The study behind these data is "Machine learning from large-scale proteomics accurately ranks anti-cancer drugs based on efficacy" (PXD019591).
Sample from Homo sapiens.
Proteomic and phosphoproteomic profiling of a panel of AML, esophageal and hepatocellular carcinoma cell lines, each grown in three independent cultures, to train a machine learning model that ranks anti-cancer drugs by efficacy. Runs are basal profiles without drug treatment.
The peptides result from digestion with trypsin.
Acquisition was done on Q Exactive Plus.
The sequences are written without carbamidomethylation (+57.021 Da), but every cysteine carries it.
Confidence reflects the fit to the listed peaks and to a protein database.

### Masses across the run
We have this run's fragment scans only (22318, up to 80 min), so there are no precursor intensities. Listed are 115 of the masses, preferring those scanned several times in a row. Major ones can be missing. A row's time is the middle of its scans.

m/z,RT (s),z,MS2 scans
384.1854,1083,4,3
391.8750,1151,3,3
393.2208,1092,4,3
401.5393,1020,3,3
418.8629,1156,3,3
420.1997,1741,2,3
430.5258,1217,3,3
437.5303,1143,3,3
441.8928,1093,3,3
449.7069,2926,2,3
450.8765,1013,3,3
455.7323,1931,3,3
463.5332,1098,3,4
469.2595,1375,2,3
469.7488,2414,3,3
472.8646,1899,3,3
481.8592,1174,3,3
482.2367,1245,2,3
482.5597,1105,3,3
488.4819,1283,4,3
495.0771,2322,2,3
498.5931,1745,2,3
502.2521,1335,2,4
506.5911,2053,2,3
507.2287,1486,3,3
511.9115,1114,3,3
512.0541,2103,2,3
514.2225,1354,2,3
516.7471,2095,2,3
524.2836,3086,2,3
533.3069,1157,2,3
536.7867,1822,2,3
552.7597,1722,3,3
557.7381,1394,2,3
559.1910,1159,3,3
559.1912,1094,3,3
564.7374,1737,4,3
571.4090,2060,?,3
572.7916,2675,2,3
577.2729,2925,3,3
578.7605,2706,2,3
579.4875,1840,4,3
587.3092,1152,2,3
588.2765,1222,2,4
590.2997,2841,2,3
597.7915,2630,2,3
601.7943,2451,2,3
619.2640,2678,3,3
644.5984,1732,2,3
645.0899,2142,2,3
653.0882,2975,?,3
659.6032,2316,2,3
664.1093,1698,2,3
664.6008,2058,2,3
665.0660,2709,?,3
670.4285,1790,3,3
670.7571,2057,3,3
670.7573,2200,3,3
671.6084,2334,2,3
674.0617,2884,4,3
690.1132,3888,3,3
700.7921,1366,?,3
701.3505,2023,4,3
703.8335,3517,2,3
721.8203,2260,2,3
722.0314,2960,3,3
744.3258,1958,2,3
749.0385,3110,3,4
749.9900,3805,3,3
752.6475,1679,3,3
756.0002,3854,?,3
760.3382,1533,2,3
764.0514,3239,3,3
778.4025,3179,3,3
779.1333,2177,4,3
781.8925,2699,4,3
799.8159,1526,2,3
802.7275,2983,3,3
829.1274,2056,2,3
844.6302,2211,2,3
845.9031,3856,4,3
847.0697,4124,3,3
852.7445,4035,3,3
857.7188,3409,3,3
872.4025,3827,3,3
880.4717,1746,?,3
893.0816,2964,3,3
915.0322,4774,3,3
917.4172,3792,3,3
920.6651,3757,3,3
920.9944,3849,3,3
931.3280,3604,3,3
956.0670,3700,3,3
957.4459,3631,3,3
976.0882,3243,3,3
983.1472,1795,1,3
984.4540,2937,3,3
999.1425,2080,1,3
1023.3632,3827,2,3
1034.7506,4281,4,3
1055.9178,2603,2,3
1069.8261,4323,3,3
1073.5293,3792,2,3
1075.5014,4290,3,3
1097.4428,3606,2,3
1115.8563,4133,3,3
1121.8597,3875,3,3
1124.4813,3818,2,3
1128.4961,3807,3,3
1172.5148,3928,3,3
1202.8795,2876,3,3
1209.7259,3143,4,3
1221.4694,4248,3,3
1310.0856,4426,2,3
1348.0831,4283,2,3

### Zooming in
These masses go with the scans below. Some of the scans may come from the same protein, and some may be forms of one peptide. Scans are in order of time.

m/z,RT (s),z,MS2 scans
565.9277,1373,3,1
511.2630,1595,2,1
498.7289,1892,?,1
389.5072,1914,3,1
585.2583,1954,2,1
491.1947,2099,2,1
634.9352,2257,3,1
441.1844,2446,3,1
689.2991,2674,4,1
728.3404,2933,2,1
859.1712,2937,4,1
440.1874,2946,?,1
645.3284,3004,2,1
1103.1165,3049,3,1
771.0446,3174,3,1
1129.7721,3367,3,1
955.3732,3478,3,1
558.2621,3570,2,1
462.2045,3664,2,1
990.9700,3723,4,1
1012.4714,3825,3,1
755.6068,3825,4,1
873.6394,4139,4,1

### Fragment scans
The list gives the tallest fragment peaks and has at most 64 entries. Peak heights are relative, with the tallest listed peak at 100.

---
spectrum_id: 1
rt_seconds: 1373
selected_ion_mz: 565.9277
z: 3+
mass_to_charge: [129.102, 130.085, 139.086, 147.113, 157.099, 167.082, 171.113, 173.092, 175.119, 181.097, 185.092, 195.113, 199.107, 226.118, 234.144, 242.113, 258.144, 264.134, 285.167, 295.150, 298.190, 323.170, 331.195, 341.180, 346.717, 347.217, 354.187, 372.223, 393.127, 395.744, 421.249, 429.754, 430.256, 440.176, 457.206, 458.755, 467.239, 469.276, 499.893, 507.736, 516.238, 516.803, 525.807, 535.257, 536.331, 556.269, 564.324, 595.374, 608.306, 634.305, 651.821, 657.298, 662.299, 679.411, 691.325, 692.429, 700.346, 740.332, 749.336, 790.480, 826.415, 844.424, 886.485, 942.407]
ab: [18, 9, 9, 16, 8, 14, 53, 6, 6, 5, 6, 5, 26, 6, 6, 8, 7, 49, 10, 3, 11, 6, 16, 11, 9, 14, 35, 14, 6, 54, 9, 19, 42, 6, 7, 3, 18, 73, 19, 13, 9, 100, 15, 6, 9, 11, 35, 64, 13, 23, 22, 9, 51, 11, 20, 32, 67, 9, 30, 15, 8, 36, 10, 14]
Assigned peaks: 147.113 -> y1 | 234.144 -> y2 | 331.195 -> y3 | 942.407 -> y9 | 657.298 -> y13²⁺ | 749.336 -> y15²⁺ | 499.893 -> y15³⁺ | 199.107 -> b2 | 129.102 -> y1-H2O | 130.085 -> y1-NH3 | 157.099 -> y3-H2O²⁺ | 844.424 -> y9-H3PO4 | 608.306 -> y13-H3PO4²⁺ | 651.821 -> y14-H3PO4²⁺ | 700.346 -> y15-H3PO4²⁺ | 740.332 -> y15-H2O²⁺ | 181.097 -> b2-H2O | 634.305 -> b14-H3PO4²⁺ | 171.113 -> a2 | 242.113 -> internal PSG | 457.206 -> internal PSGTN | 556.269 -> internal PSGTNV
Match: PTPSGTNVGSSGRS[+79.9663]PSK (confidence 0.60) / PTPSGTNVGS[+79.9663]SGRSPSK (confidence 0.15) / PTPSGTNVGSS[+79.9663]GRSPSK (confidence 0.10)
Source protein: Protein transport protein Sec61 subunit beta (SEC61B, P60468)

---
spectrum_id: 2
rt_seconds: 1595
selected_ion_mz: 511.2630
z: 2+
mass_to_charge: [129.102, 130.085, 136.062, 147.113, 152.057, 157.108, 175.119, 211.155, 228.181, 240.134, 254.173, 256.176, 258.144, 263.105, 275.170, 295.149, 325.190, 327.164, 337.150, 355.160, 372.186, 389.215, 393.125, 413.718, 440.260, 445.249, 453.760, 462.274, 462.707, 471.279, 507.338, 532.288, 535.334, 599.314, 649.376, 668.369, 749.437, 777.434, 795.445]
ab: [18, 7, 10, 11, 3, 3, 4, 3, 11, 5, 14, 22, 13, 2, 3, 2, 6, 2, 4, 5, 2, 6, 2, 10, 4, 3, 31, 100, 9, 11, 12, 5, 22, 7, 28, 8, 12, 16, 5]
Assigned peaks: 147.113 -> y1 | 275.170 -> y2 | 389.215 -> y3 | 256.176 -> b2 | 129.102 -> y1-H2O | 130.085 -> y1-NH3 | 258.144 -> y2-NH3 | 372.186 -> y3-NH3 | 668.369 -> y6-H3PO4 | 535.334 -> b5-H3PO4 | 649.376 -> b6-H3PO4 | 325.190 -> b6-H3PO4²⁺ | 777.434 -> b7-H3PO4 | 228.181 -> a2 | 462.274 -> p-H3PO4²⁺
Match: RVPS[+79.9663]INQK (confidence 0.99)
Source protein: X-linked retinitis pigmentosa GTPase regulator (RPGR, Q92834)

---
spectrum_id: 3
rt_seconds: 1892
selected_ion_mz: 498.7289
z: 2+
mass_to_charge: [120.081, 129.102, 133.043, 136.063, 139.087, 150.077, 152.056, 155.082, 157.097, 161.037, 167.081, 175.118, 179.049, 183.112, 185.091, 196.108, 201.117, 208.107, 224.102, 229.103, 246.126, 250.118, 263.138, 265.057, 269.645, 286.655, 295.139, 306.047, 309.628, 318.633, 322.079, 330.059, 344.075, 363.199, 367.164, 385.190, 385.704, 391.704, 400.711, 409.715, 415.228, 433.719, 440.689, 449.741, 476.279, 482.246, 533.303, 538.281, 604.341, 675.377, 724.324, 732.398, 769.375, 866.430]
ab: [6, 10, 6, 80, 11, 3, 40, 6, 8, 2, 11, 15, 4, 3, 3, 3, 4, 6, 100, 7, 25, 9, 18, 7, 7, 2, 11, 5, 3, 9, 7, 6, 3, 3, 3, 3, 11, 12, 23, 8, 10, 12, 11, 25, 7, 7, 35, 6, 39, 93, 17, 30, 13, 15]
Assigned peaks: 175.118 -> y1 | 363.199 -> y3 | 476.279 -> y4 | 533.303 -> y5 | 604.341 -> y6 | 675.377 -> y7 | 732.398 -> y8 | 415.228 -> y9²⁺ | 265.057 -> b2 | 322.079 -> b3 | 167.081 -> b2-H3PO4 | 224.102 -> b3-H3PO4 | 295.139 -> b4-H3PO4 | 449.741 -> p-H3PO4²⁺ | 155.082 -> internal PG
Match: S[+79.9663]PGAAGLTSR (confidence 0.99)
Source protein: HCLS1-binding protein 3 (HS1BP3, Q53T59)

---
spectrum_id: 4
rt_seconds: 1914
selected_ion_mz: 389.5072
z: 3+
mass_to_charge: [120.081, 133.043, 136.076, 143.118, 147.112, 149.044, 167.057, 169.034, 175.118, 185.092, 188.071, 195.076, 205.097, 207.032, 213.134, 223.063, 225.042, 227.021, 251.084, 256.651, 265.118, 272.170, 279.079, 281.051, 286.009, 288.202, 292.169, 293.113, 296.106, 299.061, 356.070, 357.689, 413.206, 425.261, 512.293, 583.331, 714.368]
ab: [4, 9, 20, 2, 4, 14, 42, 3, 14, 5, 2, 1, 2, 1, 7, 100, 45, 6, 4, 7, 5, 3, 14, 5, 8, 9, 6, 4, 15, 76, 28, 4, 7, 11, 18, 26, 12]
Assigned peaks: 175.118 -> y1 | 288.202 -> y2 | 425.261 -> y3 | 213.134 -> y3²⁺ | 512.293 -> y4 | 256.651 -> y4²⁺ | 583.331 -> y5 | 292.169 -> y5²⁺ | 714.368 -> y6 | 357.689 -> y6²⁺ | 413.206 -> y7-H2O²⁺ | 133.043 -> a1 | 296.106 -> a2 | 136.076 -> immonium Y
Match: CYEMASHLR (confidence 0.99)
Source protein: Profilin-1 (PFN1, P07737)

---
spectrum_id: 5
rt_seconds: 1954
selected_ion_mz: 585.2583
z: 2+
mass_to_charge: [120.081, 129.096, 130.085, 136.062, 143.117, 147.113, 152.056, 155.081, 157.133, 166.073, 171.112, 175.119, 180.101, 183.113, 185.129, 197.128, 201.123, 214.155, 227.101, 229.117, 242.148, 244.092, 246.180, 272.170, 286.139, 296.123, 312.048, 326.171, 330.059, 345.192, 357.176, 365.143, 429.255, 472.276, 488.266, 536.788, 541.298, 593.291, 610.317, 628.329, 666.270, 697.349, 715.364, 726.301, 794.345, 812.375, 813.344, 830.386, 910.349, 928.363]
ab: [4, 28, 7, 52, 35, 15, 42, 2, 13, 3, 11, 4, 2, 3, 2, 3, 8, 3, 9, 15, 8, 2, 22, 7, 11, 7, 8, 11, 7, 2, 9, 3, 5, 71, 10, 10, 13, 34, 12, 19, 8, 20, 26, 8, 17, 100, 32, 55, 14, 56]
Assigned peaks: 147.113 -> y1 | 246.180 -> y2 | 472.276 -> y4 | 726.301 -> y6 | 813.344 -> y7 | 928.363 -> y8 | 242.148 -> b3 | 357.176 -> b4 | 130.085 -> y1-NH3 | 541.298 -> y5-H3PO4 | 628.329 -> y6-H3PO4 | 715.364 -> y7-H3PO4 | 830.386 -> y8-H3PO4 | 910.349 -> y8-H2O | 214.155 -> a3 | 143.117 -> internal GI-CO | 171.112 -> internal GI | 201.123 -> internal ID-CO | 227.101 -> internal PE | 229.117 -> internal ID | 286.139 -> internal GID | 326.171 -> internal PEV
Match: AGIDSSS[+79.9663]PEVK (confidence 0.95)
Source protein: Poly(rC)-binding protein 1 (PCBP1, Q15365)

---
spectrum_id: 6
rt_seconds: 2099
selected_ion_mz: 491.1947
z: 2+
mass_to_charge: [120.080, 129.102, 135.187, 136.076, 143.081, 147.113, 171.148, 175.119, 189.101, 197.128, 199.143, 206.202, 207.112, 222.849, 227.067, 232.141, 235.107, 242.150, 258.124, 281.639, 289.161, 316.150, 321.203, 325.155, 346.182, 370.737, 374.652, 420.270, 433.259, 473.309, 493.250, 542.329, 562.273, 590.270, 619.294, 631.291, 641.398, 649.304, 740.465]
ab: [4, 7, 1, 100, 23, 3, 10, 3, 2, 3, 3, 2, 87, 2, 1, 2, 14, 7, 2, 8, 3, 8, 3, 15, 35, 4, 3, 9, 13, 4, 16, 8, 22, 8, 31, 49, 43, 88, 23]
Assigned peaks: 175.119 -> y1 | 232.141 -> y2 | 289.161 -> y3 | 346.182 -> y4 | 493.250 -> y5 | 235.107 -> b2 | 562.273 -> y6-H3PO4 | 281.639 -> y6-H3PO4²⁺ | 649.304 -> y7-H3PO4 | 325.155 -> y7-H3PO4²⁺ | 207.112 -> a2 | 120.080 -> immonium F | 136.076 -> immonium Y
Match: AYSS[+79.9663]FGGGR (confidence 0.98)
Source protein: Eukaryotic translation initiation factor 4H (EIF4H, Q15056)

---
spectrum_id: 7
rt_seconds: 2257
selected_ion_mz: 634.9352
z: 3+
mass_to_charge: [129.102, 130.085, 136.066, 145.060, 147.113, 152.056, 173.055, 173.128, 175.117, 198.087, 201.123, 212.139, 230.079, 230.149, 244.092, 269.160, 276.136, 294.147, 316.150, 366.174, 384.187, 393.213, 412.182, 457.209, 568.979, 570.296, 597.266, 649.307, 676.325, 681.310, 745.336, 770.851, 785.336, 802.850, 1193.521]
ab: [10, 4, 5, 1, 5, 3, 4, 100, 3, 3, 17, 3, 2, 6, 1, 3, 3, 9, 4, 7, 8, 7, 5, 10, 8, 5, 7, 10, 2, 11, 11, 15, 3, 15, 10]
Assigned peaks: 147.113 -> y1 | 294.147 -> y2 | 457.209 -> y3 | 570.296 -> y4 | 1193.521 -> y9 | 597.266 -> y9²⁺ | 201.123 -> b2 | 316.150 -> b3 | 129.102 -> y1-H2O | 130.085 -> y1-NH3 | 230.149 -> y2-CH4SO | 276.136 -> y2-H2O | 393.213 -> y3-CH4SO | 681.310 -> y11-H3PO4²⁺ | 745.336 -> y13-H3PO4²⁺ | 802.850 -> y14-H3PO4²⁺ | 173.128 -> a2 | 145.060 -> internal DG-CO | 173.055 -> internal DG | 244.092 -> internal NE
Match: SLDGAS[+79.9663]VNENHEIYM[+15.9949]K (confidence 0.99)
Source protein: Isoform 2 of Band 4.1-like protein 3 (EPB41L3, Q9Y2J2-2) (or a close relative)

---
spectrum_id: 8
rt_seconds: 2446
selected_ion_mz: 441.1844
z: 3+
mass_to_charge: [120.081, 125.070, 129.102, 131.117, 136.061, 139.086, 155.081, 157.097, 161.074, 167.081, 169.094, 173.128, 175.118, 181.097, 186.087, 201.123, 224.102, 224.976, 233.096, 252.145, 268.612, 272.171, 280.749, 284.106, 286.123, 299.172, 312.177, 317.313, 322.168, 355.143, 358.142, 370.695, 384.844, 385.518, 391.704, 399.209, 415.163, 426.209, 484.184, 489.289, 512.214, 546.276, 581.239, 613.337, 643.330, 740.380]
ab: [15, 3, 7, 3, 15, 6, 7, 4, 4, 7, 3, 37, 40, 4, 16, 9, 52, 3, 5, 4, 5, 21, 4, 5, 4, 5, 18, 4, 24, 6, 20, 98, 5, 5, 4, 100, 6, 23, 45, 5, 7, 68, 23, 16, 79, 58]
Assigned peaks: 175.118 -> y1 | 312.177 -> y2 | 399.209 -> y3 | 546.276 -> y4 | 643.330 -> y5 | 322.168 -> y5²⁺ | 740.380 -> y6 | 370.695 -> y6²⁺ | 385.518 -> y10³⁺ | 426.209 -> y7-H2O²⁺ | 167.081 -> b2-H3PO4 | 224.102 -> b3-H3PO4 | 355.143 -> b4-H3PO4 | 484.184 -> b5-H3PO4 | 581.239 -> b6-H3PO4 | 155.081 -> internal PG | 286.123 -> internal PGM | 358.142 -> internal MEP | 415.163 -> internal PGME | 512.214 -> internal PGMEP | 120.081 -> immonium F
Match: S[+79.9663]PGMEPPFSHR (confidence 0.99)
Source protein: Telomerase protein component 1 (TEP1, Q99973)

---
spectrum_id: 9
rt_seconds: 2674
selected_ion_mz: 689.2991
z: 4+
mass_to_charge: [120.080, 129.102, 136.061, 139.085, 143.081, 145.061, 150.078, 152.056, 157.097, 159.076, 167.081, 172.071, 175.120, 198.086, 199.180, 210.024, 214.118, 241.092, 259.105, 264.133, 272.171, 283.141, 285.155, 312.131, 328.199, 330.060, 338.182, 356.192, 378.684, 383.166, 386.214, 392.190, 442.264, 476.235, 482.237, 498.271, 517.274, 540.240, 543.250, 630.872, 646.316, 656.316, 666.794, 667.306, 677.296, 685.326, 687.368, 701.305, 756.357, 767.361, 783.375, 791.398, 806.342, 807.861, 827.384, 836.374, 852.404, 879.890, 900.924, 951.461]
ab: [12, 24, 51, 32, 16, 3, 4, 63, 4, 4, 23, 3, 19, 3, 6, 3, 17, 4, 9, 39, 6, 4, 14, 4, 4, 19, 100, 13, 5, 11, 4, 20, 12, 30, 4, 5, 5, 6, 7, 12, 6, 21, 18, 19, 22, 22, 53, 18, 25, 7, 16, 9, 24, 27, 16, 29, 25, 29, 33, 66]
Assigned peaks: 175.120 -> y1 | 338.182 -> y2 | 540.240 -> y4 | 677.296 -> y5 | 806.342 -> y6 | 666.794 -> y11²⁺ | 172.071 -> b3 | 259.105 -> b4 | 543.250 -> b8 | 685.326 -> b10 | 756.357 -> b11 | 701.305 -> y12-H3PO4²⁺ | 807.861 -> y15-H3PO4²⁺ | 836.374 -> y16-H3PO4²⁺ | 879.890 -> y17-H3PO4²⁺ | 241.092 -> b4-H2O | 312.131 -> b5-H2O | 383.166 -> b6-H2O | 667.306 -> b10-H2O | 214.118 -> internal AAA | 285.155 -> internal AAAA
Match: GGGSAAAAAAAAASGGGVS[+79.9663]PDNSIEHSDYR (confidence 0.98)
Source protein: Pre-B-cell leukemia transcription factor 2 (PBX2, P40425)

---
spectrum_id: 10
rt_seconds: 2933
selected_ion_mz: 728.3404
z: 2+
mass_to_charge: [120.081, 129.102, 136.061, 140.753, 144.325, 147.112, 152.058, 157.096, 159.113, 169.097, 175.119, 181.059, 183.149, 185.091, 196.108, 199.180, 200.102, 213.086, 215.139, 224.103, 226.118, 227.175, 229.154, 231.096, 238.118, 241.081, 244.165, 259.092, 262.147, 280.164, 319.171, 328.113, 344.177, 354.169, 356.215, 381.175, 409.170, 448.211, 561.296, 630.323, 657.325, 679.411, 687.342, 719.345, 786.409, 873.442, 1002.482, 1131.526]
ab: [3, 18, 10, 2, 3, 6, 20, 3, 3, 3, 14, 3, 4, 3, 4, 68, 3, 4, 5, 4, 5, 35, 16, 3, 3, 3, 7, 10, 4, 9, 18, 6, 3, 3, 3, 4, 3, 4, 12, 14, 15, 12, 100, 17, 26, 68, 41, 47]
Assigned peaks: 175.119 -> y1 | 262.147 -> y2 | 319.171 -> y3 | 448.211 -> y4 | 561.296 -> y5 | 227.175 -> b2 | 356.215 -> b3 | 630.323 -> y6-H3PO4 | 687.342 -> y7-H3PO4 | 344.177 -> y7-H3PO4²⁺ | 786.409 -> y8-H3PO4 | 873.442 -> y9-H3PO4 | 1002.482 -> y10-H3PO4 | 1131.526 -> y11-H3PO4 | 199.180 -> a2 | 719.345 -> p-H2O²⁺ | 129.102 -> internal VG-CO | 157.096 -> internal VG | 231.096 -> internal EE-CO | 241.081 -> internal EE-H2O | 259.092 -> internal EE
Match: LLEESVGS[+79.9663]LEGSR (confidence 0.99)
Source protein: Protein mono-ADP-ribosyltransferase PARP4 (PARP4, Q9UKK3)

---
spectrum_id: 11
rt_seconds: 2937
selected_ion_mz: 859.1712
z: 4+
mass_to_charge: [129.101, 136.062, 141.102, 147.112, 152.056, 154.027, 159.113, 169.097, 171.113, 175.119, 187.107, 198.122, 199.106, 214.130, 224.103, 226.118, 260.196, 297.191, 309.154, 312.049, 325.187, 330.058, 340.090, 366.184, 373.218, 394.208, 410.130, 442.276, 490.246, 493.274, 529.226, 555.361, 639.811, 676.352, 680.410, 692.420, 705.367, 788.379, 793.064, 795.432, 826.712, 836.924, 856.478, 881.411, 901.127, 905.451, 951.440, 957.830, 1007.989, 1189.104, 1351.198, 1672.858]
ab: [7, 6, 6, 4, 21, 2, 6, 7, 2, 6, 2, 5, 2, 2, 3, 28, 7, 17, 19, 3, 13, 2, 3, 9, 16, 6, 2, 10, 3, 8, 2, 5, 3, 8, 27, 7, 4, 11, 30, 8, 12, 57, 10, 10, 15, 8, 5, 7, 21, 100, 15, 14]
Assigned peaks: 175.119 -> y1 | 442.276 -> y4 | 555.361 -> y5 | 692.420 -> y6 | 836.924 -> y14²⁺ | 905.451 -> y15²⁺ | 1189.104 -> y21²⁺ | 793.064 -> y21³⁺ | 1351.198 -> y25²⁺ | 901.127 -> y25³⁺ | 340.090 -> b3 | 881.411 -> b18²⁺ | 141.102 -> internal PA-CO | 169.097 -> internal PA | 171.113 -> internal VA | 198.122 -> internal PQ-CO | 226.118 -> internal PQ | 325.187 -> internal PAGV | 394.208 -> internal PQPA | 493.274 -> internal PAPAGV
Match: AST[+79.9663]PQPAPAGVPALASQHPPEEEVHYHLPVAR (confidence 0.55) / AS[+79.9663]TPQPAPAGVPALASQHPPEEEVHYHLPVAR (confidence 0.35)
Source protein: Msx2-interacting protein (SPEN, Q96T58)

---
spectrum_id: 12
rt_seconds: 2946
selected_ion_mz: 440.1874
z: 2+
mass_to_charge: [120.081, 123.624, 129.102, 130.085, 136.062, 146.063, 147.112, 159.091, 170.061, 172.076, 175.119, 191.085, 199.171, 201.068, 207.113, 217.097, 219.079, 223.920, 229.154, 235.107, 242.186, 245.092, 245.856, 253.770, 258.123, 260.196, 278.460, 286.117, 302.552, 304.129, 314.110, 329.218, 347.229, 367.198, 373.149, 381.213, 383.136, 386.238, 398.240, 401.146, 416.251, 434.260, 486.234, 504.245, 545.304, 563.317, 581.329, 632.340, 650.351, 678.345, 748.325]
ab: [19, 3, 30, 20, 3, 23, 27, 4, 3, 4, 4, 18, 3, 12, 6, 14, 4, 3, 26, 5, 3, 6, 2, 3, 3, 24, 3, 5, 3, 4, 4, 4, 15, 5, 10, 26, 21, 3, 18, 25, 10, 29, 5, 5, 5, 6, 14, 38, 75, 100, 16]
Assigned peaks: 147.112 -> y1 | 260.196 -> y2 | 347.229 -> y3 | 434.260 -> y4 | 581.329 -> y5 | 748.325 -> y6 | 129.102 -> y1-H2O | 130.085 -> y1-NH3 | 242.186 -> y2-H2O | 329.218 -> y3-H2O | 416.251 -> y4-H2O | 563.317 -> y5-H2O | 650.351 -> y6-H3PO4 | 201.068 -> b2-H3PO4 | 120.081 -> immonium F
Match: MS[+79.9663]FSSLK (confidence 0.99)
Source protein: Merlin (NF2, P35240)

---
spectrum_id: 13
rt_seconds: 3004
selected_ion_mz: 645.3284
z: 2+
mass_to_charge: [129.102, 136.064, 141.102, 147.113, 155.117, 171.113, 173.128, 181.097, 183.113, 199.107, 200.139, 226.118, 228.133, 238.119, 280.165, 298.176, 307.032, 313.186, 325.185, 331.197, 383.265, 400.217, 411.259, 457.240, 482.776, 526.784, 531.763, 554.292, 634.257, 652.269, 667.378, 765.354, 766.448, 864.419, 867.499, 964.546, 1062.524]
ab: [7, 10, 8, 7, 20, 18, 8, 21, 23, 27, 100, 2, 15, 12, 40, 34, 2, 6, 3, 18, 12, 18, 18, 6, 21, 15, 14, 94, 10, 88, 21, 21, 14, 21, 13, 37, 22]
Assigned peaks: 147.113 -> y1 | 331.197 -> y3 | 652.269 -> y6 | 765.354 -> y7 | 864.419 -> y8 | 1062.524 -> y10 | 531.763 -> y10²⁺ | 228.133 -> b2 | 325.185 -> b3 | 129.102 -> y1-H2O | 313.186 -> y3-H2O | 400.217 -> y4-H3PO4 | 457.240 -> y5-H3PO4 | 554.292 -> y6-H3PO4 | 634.257 -> y6-H2O | 667.378 -> y7-H3PO4 | 766.448 -> y8-H3PO4 | 867.499 -> y9-H3PO4 | 964.546 -> y10-H3PO4 | 482.776 -> y10-H3PO4²⁺ | 200.139 -> a2 | 171.113 -> internal PT-CO | 181.097 -> internal PT-H2O | 199.107 -> internal PT | 280.165 -> internal PTV-H2O | 298.176 -> internal PTV | 411.259 -> internal LPTV
Match: NLPTVLPGS[+79.9663]PSK (confidence 0.98)
Source protein: Thymidine kinase, cytosolic (TK1, P04183)

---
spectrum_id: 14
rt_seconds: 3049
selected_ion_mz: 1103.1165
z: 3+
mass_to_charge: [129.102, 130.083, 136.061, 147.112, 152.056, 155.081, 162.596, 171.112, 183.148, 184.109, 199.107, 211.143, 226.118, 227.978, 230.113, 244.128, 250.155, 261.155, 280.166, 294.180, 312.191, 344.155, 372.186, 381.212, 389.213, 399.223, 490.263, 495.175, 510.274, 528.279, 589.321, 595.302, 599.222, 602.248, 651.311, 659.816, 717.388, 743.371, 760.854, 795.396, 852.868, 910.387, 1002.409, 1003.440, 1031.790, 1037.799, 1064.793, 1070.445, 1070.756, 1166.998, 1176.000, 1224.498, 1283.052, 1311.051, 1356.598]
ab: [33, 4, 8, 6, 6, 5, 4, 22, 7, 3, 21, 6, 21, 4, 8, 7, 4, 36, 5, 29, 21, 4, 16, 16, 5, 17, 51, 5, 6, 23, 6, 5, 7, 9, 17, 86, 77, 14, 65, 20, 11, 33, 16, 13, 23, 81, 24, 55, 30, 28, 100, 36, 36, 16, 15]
Assigned peaks: 147.112 -> y1 | 261.155 -> y2 | 389.213 -> y3 | 490.263 -> y4 | 717.388 -> y7 | 595.302 -> y11²⁺ | 659.816 -> y12²⁺ | 760.854 -> y14²⁺ | 199.107 -> b2 | 312.191 -> b3 | 399.223 -> b4 | 129.102 -> y1-H2O | 244.128 -> y2-NH3 | 372.186 -> y3-NH3 | 651.311 -> y12-NH3²⁺ | 852.868 -> y16-H3PO4²⁺ | 910.387 -> y17-H3PO4²⁺ | 294.180 -> b3-H2O | 381.212 -> b4-H2O | 528.279 -> b5-H2O | 743.371 -> b7-H2O | 171.112 -> a2 | 183.148 -> internal PL-CO | 211.143 -> internal PL | 230.113 -> internal TQ | 344.155 -> internal TQN
Match: TPLSFTNPLHS[+79.9663]DDS[+79.9663]DSDERNSDGAVTQNK (confidence 0.80) / TPLSFTNPLHS[+79.9663]DDSDS[+79.9663]DERNSDGAVTQNK (confidence 0.10)
Source protein: Tyrosine-protein phosphatase non-receptor type 12 (PTPN12, Q05209)

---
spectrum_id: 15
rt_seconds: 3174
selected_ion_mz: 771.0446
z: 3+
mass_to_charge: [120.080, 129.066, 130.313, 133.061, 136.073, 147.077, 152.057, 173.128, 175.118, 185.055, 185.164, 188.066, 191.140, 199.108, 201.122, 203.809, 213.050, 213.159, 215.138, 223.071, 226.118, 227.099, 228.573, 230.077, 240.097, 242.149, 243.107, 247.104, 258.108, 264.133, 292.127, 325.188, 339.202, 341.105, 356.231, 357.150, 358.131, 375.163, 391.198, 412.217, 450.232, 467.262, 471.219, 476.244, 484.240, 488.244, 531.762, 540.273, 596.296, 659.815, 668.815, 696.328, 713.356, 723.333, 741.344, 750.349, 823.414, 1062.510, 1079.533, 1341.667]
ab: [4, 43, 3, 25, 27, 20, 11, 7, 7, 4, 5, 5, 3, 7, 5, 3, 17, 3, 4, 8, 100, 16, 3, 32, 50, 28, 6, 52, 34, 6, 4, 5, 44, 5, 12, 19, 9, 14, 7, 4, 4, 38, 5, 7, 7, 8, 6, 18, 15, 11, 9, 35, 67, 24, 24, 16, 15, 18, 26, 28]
Assigned peaks: 133.061 -> y1 | 247.104 -> y2 | 375.163 -> y3 | 488.244 -> y4 | 713.356 -> y6 | 258.108 -> b2 | 741.344 -> b6 | 668.815 -> b11²⁺ | 750.349 -> b12²⁺ | 230.077 -> y2-NH3 | 357.150 -> y3-H2O | 358.131 -> y3-NH3 | 471.219 -> y4-NH3 | 696.328 -> y6-NH3 | 240.097 -> b2-H2O | 723.333 -> b6-H2O | 1062.510 -> b9-H2O | 531.762 -> b9-H2O²⁺ | 659.815 -> b11-H2O²⁺ | 226.118 -> internal QP | 242.149 -> internal LQ | 243.107 -> internal QN | 264.133 -> internal QY-CO | 292.127 -> internal QY | 325.188 -> internal VPQ | 339.202 -> internal PQL | 391.198 -> internal QYV | 467.262 -> internal PQLQ | 484.240 -> internal PEKE | 136.073 -> immonium Y
Match: EQPEKEPELQQYVPQLQNN (confidence 0.99)
Source protein: Eukaryotic translation initiation factor 3 subunit A (EIF3A, Q14152)

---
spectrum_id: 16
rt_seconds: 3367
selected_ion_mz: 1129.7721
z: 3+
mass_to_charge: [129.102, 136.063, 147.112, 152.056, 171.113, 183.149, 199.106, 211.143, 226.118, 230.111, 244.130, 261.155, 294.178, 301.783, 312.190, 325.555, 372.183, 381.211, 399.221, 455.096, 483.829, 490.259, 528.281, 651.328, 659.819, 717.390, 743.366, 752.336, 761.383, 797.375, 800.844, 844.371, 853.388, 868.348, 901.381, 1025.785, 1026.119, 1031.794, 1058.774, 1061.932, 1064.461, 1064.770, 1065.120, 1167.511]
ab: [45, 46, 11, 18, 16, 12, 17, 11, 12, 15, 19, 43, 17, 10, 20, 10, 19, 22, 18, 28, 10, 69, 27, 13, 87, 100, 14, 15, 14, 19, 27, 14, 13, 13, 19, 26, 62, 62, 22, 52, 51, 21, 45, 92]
Assigned peaks: 147.112 -> y1 | 261.155 -> y2 | 490.259 -> y4 | 717.390 -> y7 | 659.819 -> y12²⁺ | 800.844 -> y14²⁺ | 199.106 -> b2 | 312.190 -> b3 | 399.221 -> b4 | 761.383 -> b7 | 129.102 -> y1-H2O | 244.130 -> y2-NH3 | 372.183 -> y3-NH3 | 294.178 -> b3-H2O | 381.211 -> b4-H2O | 528.281 -> b5-H2O | 743.366 -> b7-H2O | 171.113 -> a2 | 183.149 -> internal PL-CO | 211.143 -> internal PL | 230.111 -> internal TQ
Match: TPLSFTNPLHS[+79.9663]DDS[+79.9663]DS[+79.9663]DERNSDGAVTQNK (confidence 0.50) / TPLSFTNPLHS[+79.9663]DDS[+79.9663]DSDERNS[+79.9663]DGAVTQNK (confidence 0.15) / TPLSFTNPLHS[+79.9663]DDSDS[+79.9663]DERNS[+79.9663]DGAVTQNK (confidence 0.10) / TPLSFTNPLHSDDS[+79.9663]DS[+79.9663]DERNS[+79.9663]DGAVTQNK (confidence 0.05)
Source protein: Tyrosine-protein phosphatase non-receptor type 12 (PTPN12, Q05209), if the peptide is right

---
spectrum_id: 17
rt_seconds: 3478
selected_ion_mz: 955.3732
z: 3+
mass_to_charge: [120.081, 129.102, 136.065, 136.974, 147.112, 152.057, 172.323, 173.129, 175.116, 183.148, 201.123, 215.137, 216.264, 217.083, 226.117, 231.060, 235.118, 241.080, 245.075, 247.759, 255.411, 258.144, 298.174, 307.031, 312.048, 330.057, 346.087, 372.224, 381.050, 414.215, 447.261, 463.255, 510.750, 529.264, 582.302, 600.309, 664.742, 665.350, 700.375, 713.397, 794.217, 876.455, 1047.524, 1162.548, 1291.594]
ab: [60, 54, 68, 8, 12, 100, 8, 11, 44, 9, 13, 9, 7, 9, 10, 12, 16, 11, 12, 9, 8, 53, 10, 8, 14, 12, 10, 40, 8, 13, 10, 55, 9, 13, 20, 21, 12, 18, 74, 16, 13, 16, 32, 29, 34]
Assigned peaks: 463.255 -> y4 | 600.309 -> y5 | 713.397 -> y6 | 876.455 -> y7 | 1047.524 -> y9 | 1162.548 -> y10 | 1291.594 -> y11 | 372.224 -> b4 | 582.302 -> y5-H2O | 298.174 -> internal PSL | 346.087 -> internal DDD | 414.215 -> internal YLH | 120.081 -> immonium F
Match: KSGVSS[+79.9663]DNEDDDDEEDGNYLHPSLF (confidence 0.45) / KSGVS[+79.9663]SDNEDDDDEEDGNYLHPSLF (confidence 0.40)
Source protein: Splicing factor, suppressor of white-apricot homolog (SFSWAP, Q12872)

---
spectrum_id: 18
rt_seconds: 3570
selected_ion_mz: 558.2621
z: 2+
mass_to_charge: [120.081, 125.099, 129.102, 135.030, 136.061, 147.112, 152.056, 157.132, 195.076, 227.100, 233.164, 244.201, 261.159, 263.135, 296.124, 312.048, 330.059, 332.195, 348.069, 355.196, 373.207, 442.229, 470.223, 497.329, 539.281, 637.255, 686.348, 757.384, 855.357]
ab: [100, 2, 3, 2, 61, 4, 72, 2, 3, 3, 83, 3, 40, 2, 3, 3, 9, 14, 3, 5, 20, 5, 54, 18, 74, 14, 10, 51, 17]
Assigned peaks: 147.112 -> y1 | 373.207 -> y3 | 637.255 -> y5 | 855.357 -> y7 | 261.159 -> b2 | 332.195 -> b3 | 129.102 -> y1-H2O | 355.196 -> y3-H2O | 442.229 -> y4-H3PO4 | 539.281 -> y5-H3PO4 | 686.348 -> y6-H3PO4 | 757.384 -> y7-H3PO4 | 233.164 -> a2 | 227.100 -> internal PE | 120.081 -> immonium F
Match: FLAFPS[+79.9663]PEK (confidence 0.99)
Source protein: Ran GTPase-activating protein 1 (RANGAP1, P46060)

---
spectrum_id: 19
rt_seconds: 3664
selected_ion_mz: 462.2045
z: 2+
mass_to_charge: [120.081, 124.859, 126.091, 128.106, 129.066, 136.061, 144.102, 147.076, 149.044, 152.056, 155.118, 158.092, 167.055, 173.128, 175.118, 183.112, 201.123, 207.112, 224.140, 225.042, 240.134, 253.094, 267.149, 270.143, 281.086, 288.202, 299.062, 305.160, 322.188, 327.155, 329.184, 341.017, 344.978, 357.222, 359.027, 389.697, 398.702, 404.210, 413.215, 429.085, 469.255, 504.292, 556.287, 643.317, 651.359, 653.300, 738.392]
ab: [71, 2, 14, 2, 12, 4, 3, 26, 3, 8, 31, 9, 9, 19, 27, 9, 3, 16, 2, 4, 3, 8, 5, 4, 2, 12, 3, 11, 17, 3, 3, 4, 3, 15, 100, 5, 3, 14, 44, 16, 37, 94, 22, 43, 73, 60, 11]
Assigned peaks: 175.118 -> y1 | 322.188 -> y2 | 469.255 -> y3 | 556.287 -> y4 | 643.317 -> y5 | 281.086 -> b2 | 158.092 -> y1-NH3 | 305.160 -> y2-NH3 | 738.392 -> y6-H2O | 183.112 -> b2-H3PO4 | 270.143 -> b3-H3PO4 | 253.094 -> a2 | 413.215 -> p-H3PO4²⁺ | 120.081 -> immonium F
Match: S[+79.9663]LSSFFR (confidence 0.99)
Source protein: Spermatogenesis-defective protein 39 homolog (VIPAS39, Q9H9C1)

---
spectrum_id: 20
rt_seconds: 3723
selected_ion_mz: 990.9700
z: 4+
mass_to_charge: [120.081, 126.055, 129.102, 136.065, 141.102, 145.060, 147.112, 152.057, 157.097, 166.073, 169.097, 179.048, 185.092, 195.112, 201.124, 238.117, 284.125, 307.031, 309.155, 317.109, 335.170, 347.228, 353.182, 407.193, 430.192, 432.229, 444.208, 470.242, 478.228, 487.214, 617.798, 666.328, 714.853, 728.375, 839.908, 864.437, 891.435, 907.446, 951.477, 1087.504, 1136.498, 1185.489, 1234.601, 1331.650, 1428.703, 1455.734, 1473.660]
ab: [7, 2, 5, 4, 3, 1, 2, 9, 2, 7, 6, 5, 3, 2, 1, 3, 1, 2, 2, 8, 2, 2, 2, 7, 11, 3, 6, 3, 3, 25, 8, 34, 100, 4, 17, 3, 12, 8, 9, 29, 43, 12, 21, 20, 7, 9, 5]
Assigned peaks: 147.112 -> y1 | 347.228 -> y3 | 864.437 -> y8 | 951.477 -> y9 | 1234.601 -> y12 | 617.798 -> y12²⁺ | 1331.650 -> y13 | 666.328 -> y13²⁺ | 1428.703 -> y14 | 714.853 -> y14²⁺ | 201.124 -> b2 | 1473.660 -> b13 | 129.102 -> y1-H2O | 891.435 -> b17-H3PO4²⁺ | 141.102 -> internal PA-CO | 157.097 -> internal PS-CO | 169.097 -> internal PA | 185.092 -> internal PS | 195.112 -> internal PP | 284.125 -> internal PAD | 353.182 -> internal PAPS | 407.193 -> internal PPPD | 470.242 -> internal PGFPA | 478.228 -> internal PPPAD | 120.081 -> immonium F
Match: SLS[+79.9663]PILPGRHS[+79.9663]PAPPPDPGFPAPSPPPADSPSEGFSLK (confidence 0.85)
Source protein: Rho guanine nucleotide exchange factor 18 (ARHGEF18, Q6ZSZ5)

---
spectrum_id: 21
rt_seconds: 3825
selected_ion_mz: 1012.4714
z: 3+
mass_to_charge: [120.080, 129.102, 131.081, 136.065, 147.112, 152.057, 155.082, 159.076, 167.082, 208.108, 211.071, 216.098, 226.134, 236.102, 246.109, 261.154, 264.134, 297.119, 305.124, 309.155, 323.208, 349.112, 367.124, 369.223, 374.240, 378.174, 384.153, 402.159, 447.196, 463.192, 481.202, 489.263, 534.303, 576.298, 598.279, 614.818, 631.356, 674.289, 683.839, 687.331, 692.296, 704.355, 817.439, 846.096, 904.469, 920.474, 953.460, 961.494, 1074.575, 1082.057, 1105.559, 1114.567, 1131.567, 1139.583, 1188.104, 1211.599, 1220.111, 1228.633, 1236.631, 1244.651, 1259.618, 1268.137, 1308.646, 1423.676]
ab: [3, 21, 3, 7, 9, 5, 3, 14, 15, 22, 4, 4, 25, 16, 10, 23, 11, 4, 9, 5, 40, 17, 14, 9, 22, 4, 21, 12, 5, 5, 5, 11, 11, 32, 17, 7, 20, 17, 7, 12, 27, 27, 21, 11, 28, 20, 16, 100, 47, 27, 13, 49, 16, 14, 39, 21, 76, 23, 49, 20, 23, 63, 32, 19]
Assigned peaks: 147.112 -> y1 | 261.154 -> y2 | 131.081 -> y2²⁺ | 374.240 -> y3 | 489.263 -> y4 | 576.298 -> y5 | 704.355 -> y6 | 817.439 -> y7 | 904.469 -> y8 | 961.494 -> y9 | 1074.575 -> y10 | 1308.646 -> y12 | 1423.676 -> y13 | 953.460 -> y18²⁺ | 1114.567 -> y21²⁺ | 1220.111 -> y24²⁺ | 159.076 -> b2 | 246.109 -> b3 | 129.102 -> y1-H2O | 687.331 -> y6-NH3 | 1244.651 -> y12-CH4SO | 1105.559 -> y21-H2O²⁺ | 1211.599 -> y24-NH3²⁺ | 1259.618 -> y25-H2O²⁺ | 402.159 -> b5-H3PO4 | 155.082 -> internal PG | 216.098 -> internal SQ | 309.155 -> internal PPGG | 323.208 -> internal PPK | 534.303 -> internal PGGPPK | 598.279 -> internal PGSQLD
Match: TGSSS[+79.9663]PPGGPPKPGSQLDSM[+15.9949]LGSLQSDLNK (confidence 0.70) / TGSS[+79.9663]SPPGGPPKPGSQLDSM[+15.9949]LGSLQSDLNK (confidence 0.30)
Source protein: Paxillin (PXN, P49023)

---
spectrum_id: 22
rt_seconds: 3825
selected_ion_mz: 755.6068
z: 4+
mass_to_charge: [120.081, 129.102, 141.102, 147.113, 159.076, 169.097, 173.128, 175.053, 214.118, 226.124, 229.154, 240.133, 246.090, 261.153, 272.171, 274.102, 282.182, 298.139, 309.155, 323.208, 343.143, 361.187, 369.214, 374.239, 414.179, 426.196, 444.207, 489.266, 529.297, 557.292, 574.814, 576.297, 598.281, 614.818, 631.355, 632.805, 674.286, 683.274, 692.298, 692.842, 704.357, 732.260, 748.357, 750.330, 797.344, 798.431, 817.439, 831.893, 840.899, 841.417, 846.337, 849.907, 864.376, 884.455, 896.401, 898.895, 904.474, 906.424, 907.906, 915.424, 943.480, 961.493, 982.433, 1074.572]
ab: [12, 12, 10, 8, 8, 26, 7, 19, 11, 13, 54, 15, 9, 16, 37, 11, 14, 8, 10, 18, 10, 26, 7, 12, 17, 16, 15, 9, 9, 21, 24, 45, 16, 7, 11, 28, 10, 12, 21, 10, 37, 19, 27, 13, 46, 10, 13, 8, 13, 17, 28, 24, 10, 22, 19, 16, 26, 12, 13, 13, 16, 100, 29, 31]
Assigned peaks: 147.113 -> y1 | 261.153 -> y2 | 374.239 -> y3 | 489.266 -> y4 | 576.297 -> y5 | 704.357 -> y6 | 817.439 -> y7 | 904.474 -> y8 | 961.493 -> y9 | 1074.572 -> y10 | 159.076 -> b2 | 750.330 -> b16²⁺ | 864.376 -> b18²⁺ | 907.906 -> b19²⁺ | 129.102 -> y1-H2O | 943.480 -> y9-H2O | 898.895 -> b19-H2O²⁺ | 309.155 -> internal PPGG | 323.208 -> internal PPK | 444.207 -> internal SQLD | 598.281 -> internal PGSQLD
Match: TGSSS[+79.9663]PPGGPPKPGSQLDSMLGSLQSDLNK (confidence 0.55) / TGSS[+79.9663]SPPGGPPKPGSQLDSMLGSLQSDLNK (confidence 0.15) / TGS[+79.9663]SSPPGGPPKPGSQLDSMLGSLQSDLNK (confidence 0.15)
Source protein: Paxillin (PXN, P49023)

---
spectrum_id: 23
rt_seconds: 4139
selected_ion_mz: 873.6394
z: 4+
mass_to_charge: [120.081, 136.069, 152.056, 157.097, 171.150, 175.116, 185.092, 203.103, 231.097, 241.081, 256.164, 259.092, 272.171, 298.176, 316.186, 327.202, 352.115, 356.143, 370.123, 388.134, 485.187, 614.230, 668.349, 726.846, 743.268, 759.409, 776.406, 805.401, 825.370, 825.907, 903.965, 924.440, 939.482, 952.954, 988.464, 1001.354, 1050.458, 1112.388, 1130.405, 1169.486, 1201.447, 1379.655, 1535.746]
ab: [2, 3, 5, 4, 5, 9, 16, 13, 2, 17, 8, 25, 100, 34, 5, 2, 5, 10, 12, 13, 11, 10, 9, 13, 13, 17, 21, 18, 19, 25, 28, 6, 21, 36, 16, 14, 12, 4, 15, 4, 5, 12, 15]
Assigned peaks: 175.116 -> y1 | 272.171 -> y2 | 1050.458 -> y8 | 825.370 -> y13²⁺ | 924.440 -> y15²⁺ | 952.954 -> y16²⁺ | 988.464 -> y17²⁺ | 203.103 -> b2 | 316.186 -> b3 | 668.349 -> y6-H3PO4 | 805.401 -> y7-H3PO4 | 726.846 -> y12-H3PO4²⁺ | 825.907 -> y14-H3PO4²⁺ | 903.965 -> y16-H3PO4²⁺ | 939.482 -> y17-H3PO4²⁺ | 185.092 -> b2-H2O | 298.176 -> b3-H2O | 1169.486 -> b10-H2O | 157.097 -> internal GV | 231.097 -> internal EE-CO | 241.081 -> internal EE-H2O | 256.164 -> internal GVV | 259.092 -> internal EE | 327.202 -> internal AGVV | 356.143 -> internal PEE | 370.123 -> internal EEE-H2O | 388.134 -> internal EEE | 485.187 -> internal PEEE | 614.230 -> internal PEEEE | 743.268 -> internal PEEEEE | 120.081 -> immonium F
Match: TTIPEEEEEEEEAAGVVVEEELFHQQGT[+79.9663]PR (confidence 0.90)
Source protein: Lamin-B1 (LMNB1, P20700)

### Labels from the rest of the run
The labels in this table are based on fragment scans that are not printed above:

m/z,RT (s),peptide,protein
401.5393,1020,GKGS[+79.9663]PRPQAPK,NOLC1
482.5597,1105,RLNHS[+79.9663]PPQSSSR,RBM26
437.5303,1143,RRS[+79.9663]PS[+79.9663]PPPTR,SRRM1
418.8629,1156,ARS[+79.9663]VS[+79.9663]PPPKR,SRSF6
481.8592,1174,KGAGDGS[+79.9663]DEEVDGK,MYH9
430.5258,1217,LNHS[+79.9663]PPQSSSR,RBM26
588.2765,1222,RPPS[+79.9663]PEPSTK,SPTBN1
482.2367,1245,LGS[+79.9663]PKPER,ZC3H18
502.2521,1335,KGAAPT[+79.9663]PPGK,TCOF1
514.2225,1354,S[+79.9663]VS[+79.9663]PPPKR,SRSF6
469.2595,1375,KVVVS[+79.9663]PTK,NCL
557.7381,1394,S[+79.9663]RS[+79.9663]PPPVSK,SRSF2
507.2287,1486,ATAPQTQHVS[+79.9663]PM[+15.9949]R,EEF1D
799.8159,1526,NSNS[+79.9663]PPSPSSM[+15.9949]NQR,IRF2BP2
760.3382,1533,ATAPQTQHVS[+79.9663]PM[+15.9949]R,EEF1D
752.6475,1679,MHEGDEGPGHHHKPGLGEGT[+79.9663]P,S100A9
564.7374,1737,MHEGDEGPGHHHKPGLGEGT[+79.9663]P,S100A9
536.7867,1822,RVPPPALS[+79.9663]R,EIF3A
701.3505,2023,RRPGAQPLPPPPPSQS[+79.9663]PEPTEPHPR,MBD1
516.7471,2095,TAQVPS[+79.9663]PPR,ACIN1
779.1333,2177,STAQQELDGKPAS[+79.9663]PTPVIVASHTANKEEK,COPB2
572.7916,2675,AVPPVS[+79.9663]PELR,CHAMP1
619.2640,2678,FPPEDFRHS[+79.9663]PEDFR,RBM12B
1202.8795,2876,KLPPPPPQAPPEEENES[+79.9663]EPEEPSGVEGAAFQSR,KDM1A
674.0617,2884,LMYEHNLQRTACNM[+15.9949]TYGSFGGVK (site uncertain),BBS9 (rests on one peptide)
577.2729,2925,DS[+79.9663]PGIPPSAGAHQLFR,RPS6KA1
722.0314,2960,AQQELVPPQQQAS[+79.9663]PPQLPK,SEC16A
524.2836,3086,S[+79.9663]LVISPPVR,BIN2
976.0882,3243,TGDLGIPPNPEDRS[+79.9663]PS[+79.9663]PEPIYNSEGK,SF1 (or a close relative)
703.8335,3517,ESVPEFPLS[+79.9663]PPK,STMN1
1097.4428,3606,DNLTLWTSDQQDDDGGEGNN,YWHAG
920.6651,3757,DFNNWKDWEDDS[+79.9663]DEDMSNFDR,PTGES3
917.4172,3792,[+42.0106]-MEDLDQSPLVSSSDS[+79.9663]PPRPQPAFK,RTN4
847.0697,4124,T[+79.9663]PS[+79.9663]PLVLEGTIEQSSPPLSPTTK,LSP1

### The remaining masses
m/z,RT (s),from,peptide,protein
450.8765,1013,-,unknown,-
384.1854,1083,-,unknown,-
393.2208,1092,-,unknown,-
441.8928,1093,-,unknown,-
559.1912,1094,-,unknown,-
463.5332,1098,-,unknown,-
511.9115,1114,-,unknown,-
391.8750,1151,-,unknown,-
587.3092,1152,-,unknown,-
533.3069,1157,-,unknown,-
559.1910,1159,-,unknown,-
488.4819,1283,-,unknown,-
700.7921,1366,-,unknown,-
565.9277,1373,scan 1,PTPSGTNVGSSGRS[+79.9663]PSK (site uncertain),SEC61B
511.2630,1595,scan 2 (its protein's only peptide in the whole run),RVPS[+79.9663]INQK,RPGR (rests on one peptide)
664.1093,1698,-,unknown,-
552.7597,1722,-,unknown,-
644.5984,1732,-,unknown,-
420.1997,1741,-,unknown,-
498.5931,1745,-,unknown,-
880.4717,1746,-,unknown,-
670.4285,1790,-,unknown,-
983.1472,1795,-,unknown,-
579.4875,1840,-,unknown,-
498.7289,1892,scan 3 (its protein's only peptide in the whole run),S[+79.9663]PGAAGLTSR,HS1BP3 (rests on one peptide)
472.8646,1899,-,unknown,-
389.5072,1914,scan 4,CYEMASHLR,PFN1
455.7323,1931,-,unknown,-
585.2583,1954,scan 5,AGIDSSS[+79.9663]PEVK,PCBP1
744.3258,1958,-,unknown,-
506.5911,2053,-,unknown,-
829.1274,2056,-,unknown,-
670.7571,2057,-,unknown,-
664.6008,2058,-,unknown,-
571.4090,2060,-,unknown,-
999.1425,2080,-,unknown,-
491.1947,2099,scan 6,AYSS[+79.9663]FGGGR,EIF4H
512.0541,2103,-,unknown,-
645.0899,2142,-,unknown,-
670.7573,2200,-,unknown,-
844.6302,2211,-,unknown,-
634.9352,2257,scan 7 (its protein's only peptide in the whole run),SLDGAS[+79.9663]VNENHEIYM[+15.9949]K,EPB41L3 (or a close relative) (rests on one peptide)
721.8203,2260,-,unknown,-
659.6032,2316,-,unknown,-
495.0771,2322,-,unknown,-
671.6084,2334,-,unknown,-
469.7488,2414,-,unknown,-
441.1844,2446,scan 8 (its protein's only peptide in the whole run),S[+79.9663]PGMEPPFSHR,TEP1 (rests on one peptide)
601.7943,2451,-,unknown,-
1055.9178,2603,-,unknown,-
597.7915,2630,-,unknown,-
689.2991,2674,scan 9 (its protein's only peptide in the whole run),GGGSAAAAAAAAASGGGVS[+79.9663]PDNSIEHSDYR,PBX2 (rests on one peptide)
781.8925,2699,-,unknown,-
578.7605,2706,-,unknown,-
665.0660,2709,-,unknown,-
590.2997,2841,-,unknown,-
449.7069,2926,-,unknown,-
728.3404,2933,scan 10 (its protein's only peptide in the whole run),LLEESVGS[+79.9663]LEGSR,PARP4 (rests on one peptide)
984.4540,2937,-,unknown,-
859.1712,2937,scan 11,AST[+79.9663]PQPAPAGVPALASQHPPEEEVHYHLPVAR (site uncertain),SPEN
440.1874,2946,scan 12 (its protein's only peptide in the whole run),MS[+79.9663]FSSLK,NF2 (rests on one peptide)
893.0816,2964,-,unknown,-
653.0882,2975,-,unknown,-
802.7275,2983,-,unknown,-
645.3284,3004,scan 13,NLPTVLPGS[+79.9663]PSK,TK1
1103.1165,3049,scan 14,TPLSFTNPLHS[+79.9663]DDS[+79.9663]DSDERNSDGAVTQNK (site uncertain),PTPN12
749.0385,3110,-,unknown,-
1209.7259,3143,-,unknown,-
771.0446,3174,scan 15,EQPEKEPELQQYVPQLQNN,EIF3A
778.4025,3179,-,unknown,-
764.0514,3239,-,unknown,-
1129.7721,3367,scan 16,TPLSFTNPLHS[+79.9663]DDS[+79.9663]DS[+79.9663]DERNSDGAVTQNK (uncertain),"PTPN12, if the peptide is right"
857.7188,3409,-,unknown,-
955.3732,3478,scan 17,KSGVSS[+79.9663]DNEDDDDEEDGNYLHPSLF (site uncertain),SFSWAP
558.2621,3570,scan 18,FLAFPS[+79.9663]PEK,RANGAP1
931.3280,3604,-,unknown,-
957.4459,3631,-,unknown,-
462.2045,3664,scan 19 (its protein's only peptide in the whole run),S[+79.9663]LSSFFR,VIPAS39 (rests on one peptide)
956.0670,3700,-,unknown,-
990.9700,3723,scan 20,SLS[+79.9663]PILPGRHS[+79.9663]PAPPPDPGFPAPSPPPADSPSEGFSLK,ARHGEF18
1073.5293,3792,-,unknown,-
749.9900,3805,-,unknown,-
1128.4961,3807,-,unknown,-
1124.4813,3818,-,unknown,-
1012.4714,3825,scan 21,TGSSS[+79.9663]PPGGPPKPGSQLDSM[+15.9949]LGSLQSDLNK (site uncertain),PXN
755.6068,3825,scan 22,TGSSS[+79.9663]PPGGPPKPGSQLDSMLGSLQSDLNK (site uncertain),PXN
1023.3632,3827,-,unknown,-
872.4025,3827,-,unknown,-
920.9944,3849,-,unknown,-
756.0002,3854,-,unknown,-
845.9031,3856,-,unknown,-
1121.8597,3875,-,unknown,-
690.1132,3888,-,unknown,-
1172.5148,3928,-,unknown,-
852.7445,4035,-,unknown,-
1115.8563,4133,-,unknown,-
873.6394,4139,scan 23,TTIPEEEEEEEEAAGVVVEEELFHQQGT[+79.9663]PR,LMNB1
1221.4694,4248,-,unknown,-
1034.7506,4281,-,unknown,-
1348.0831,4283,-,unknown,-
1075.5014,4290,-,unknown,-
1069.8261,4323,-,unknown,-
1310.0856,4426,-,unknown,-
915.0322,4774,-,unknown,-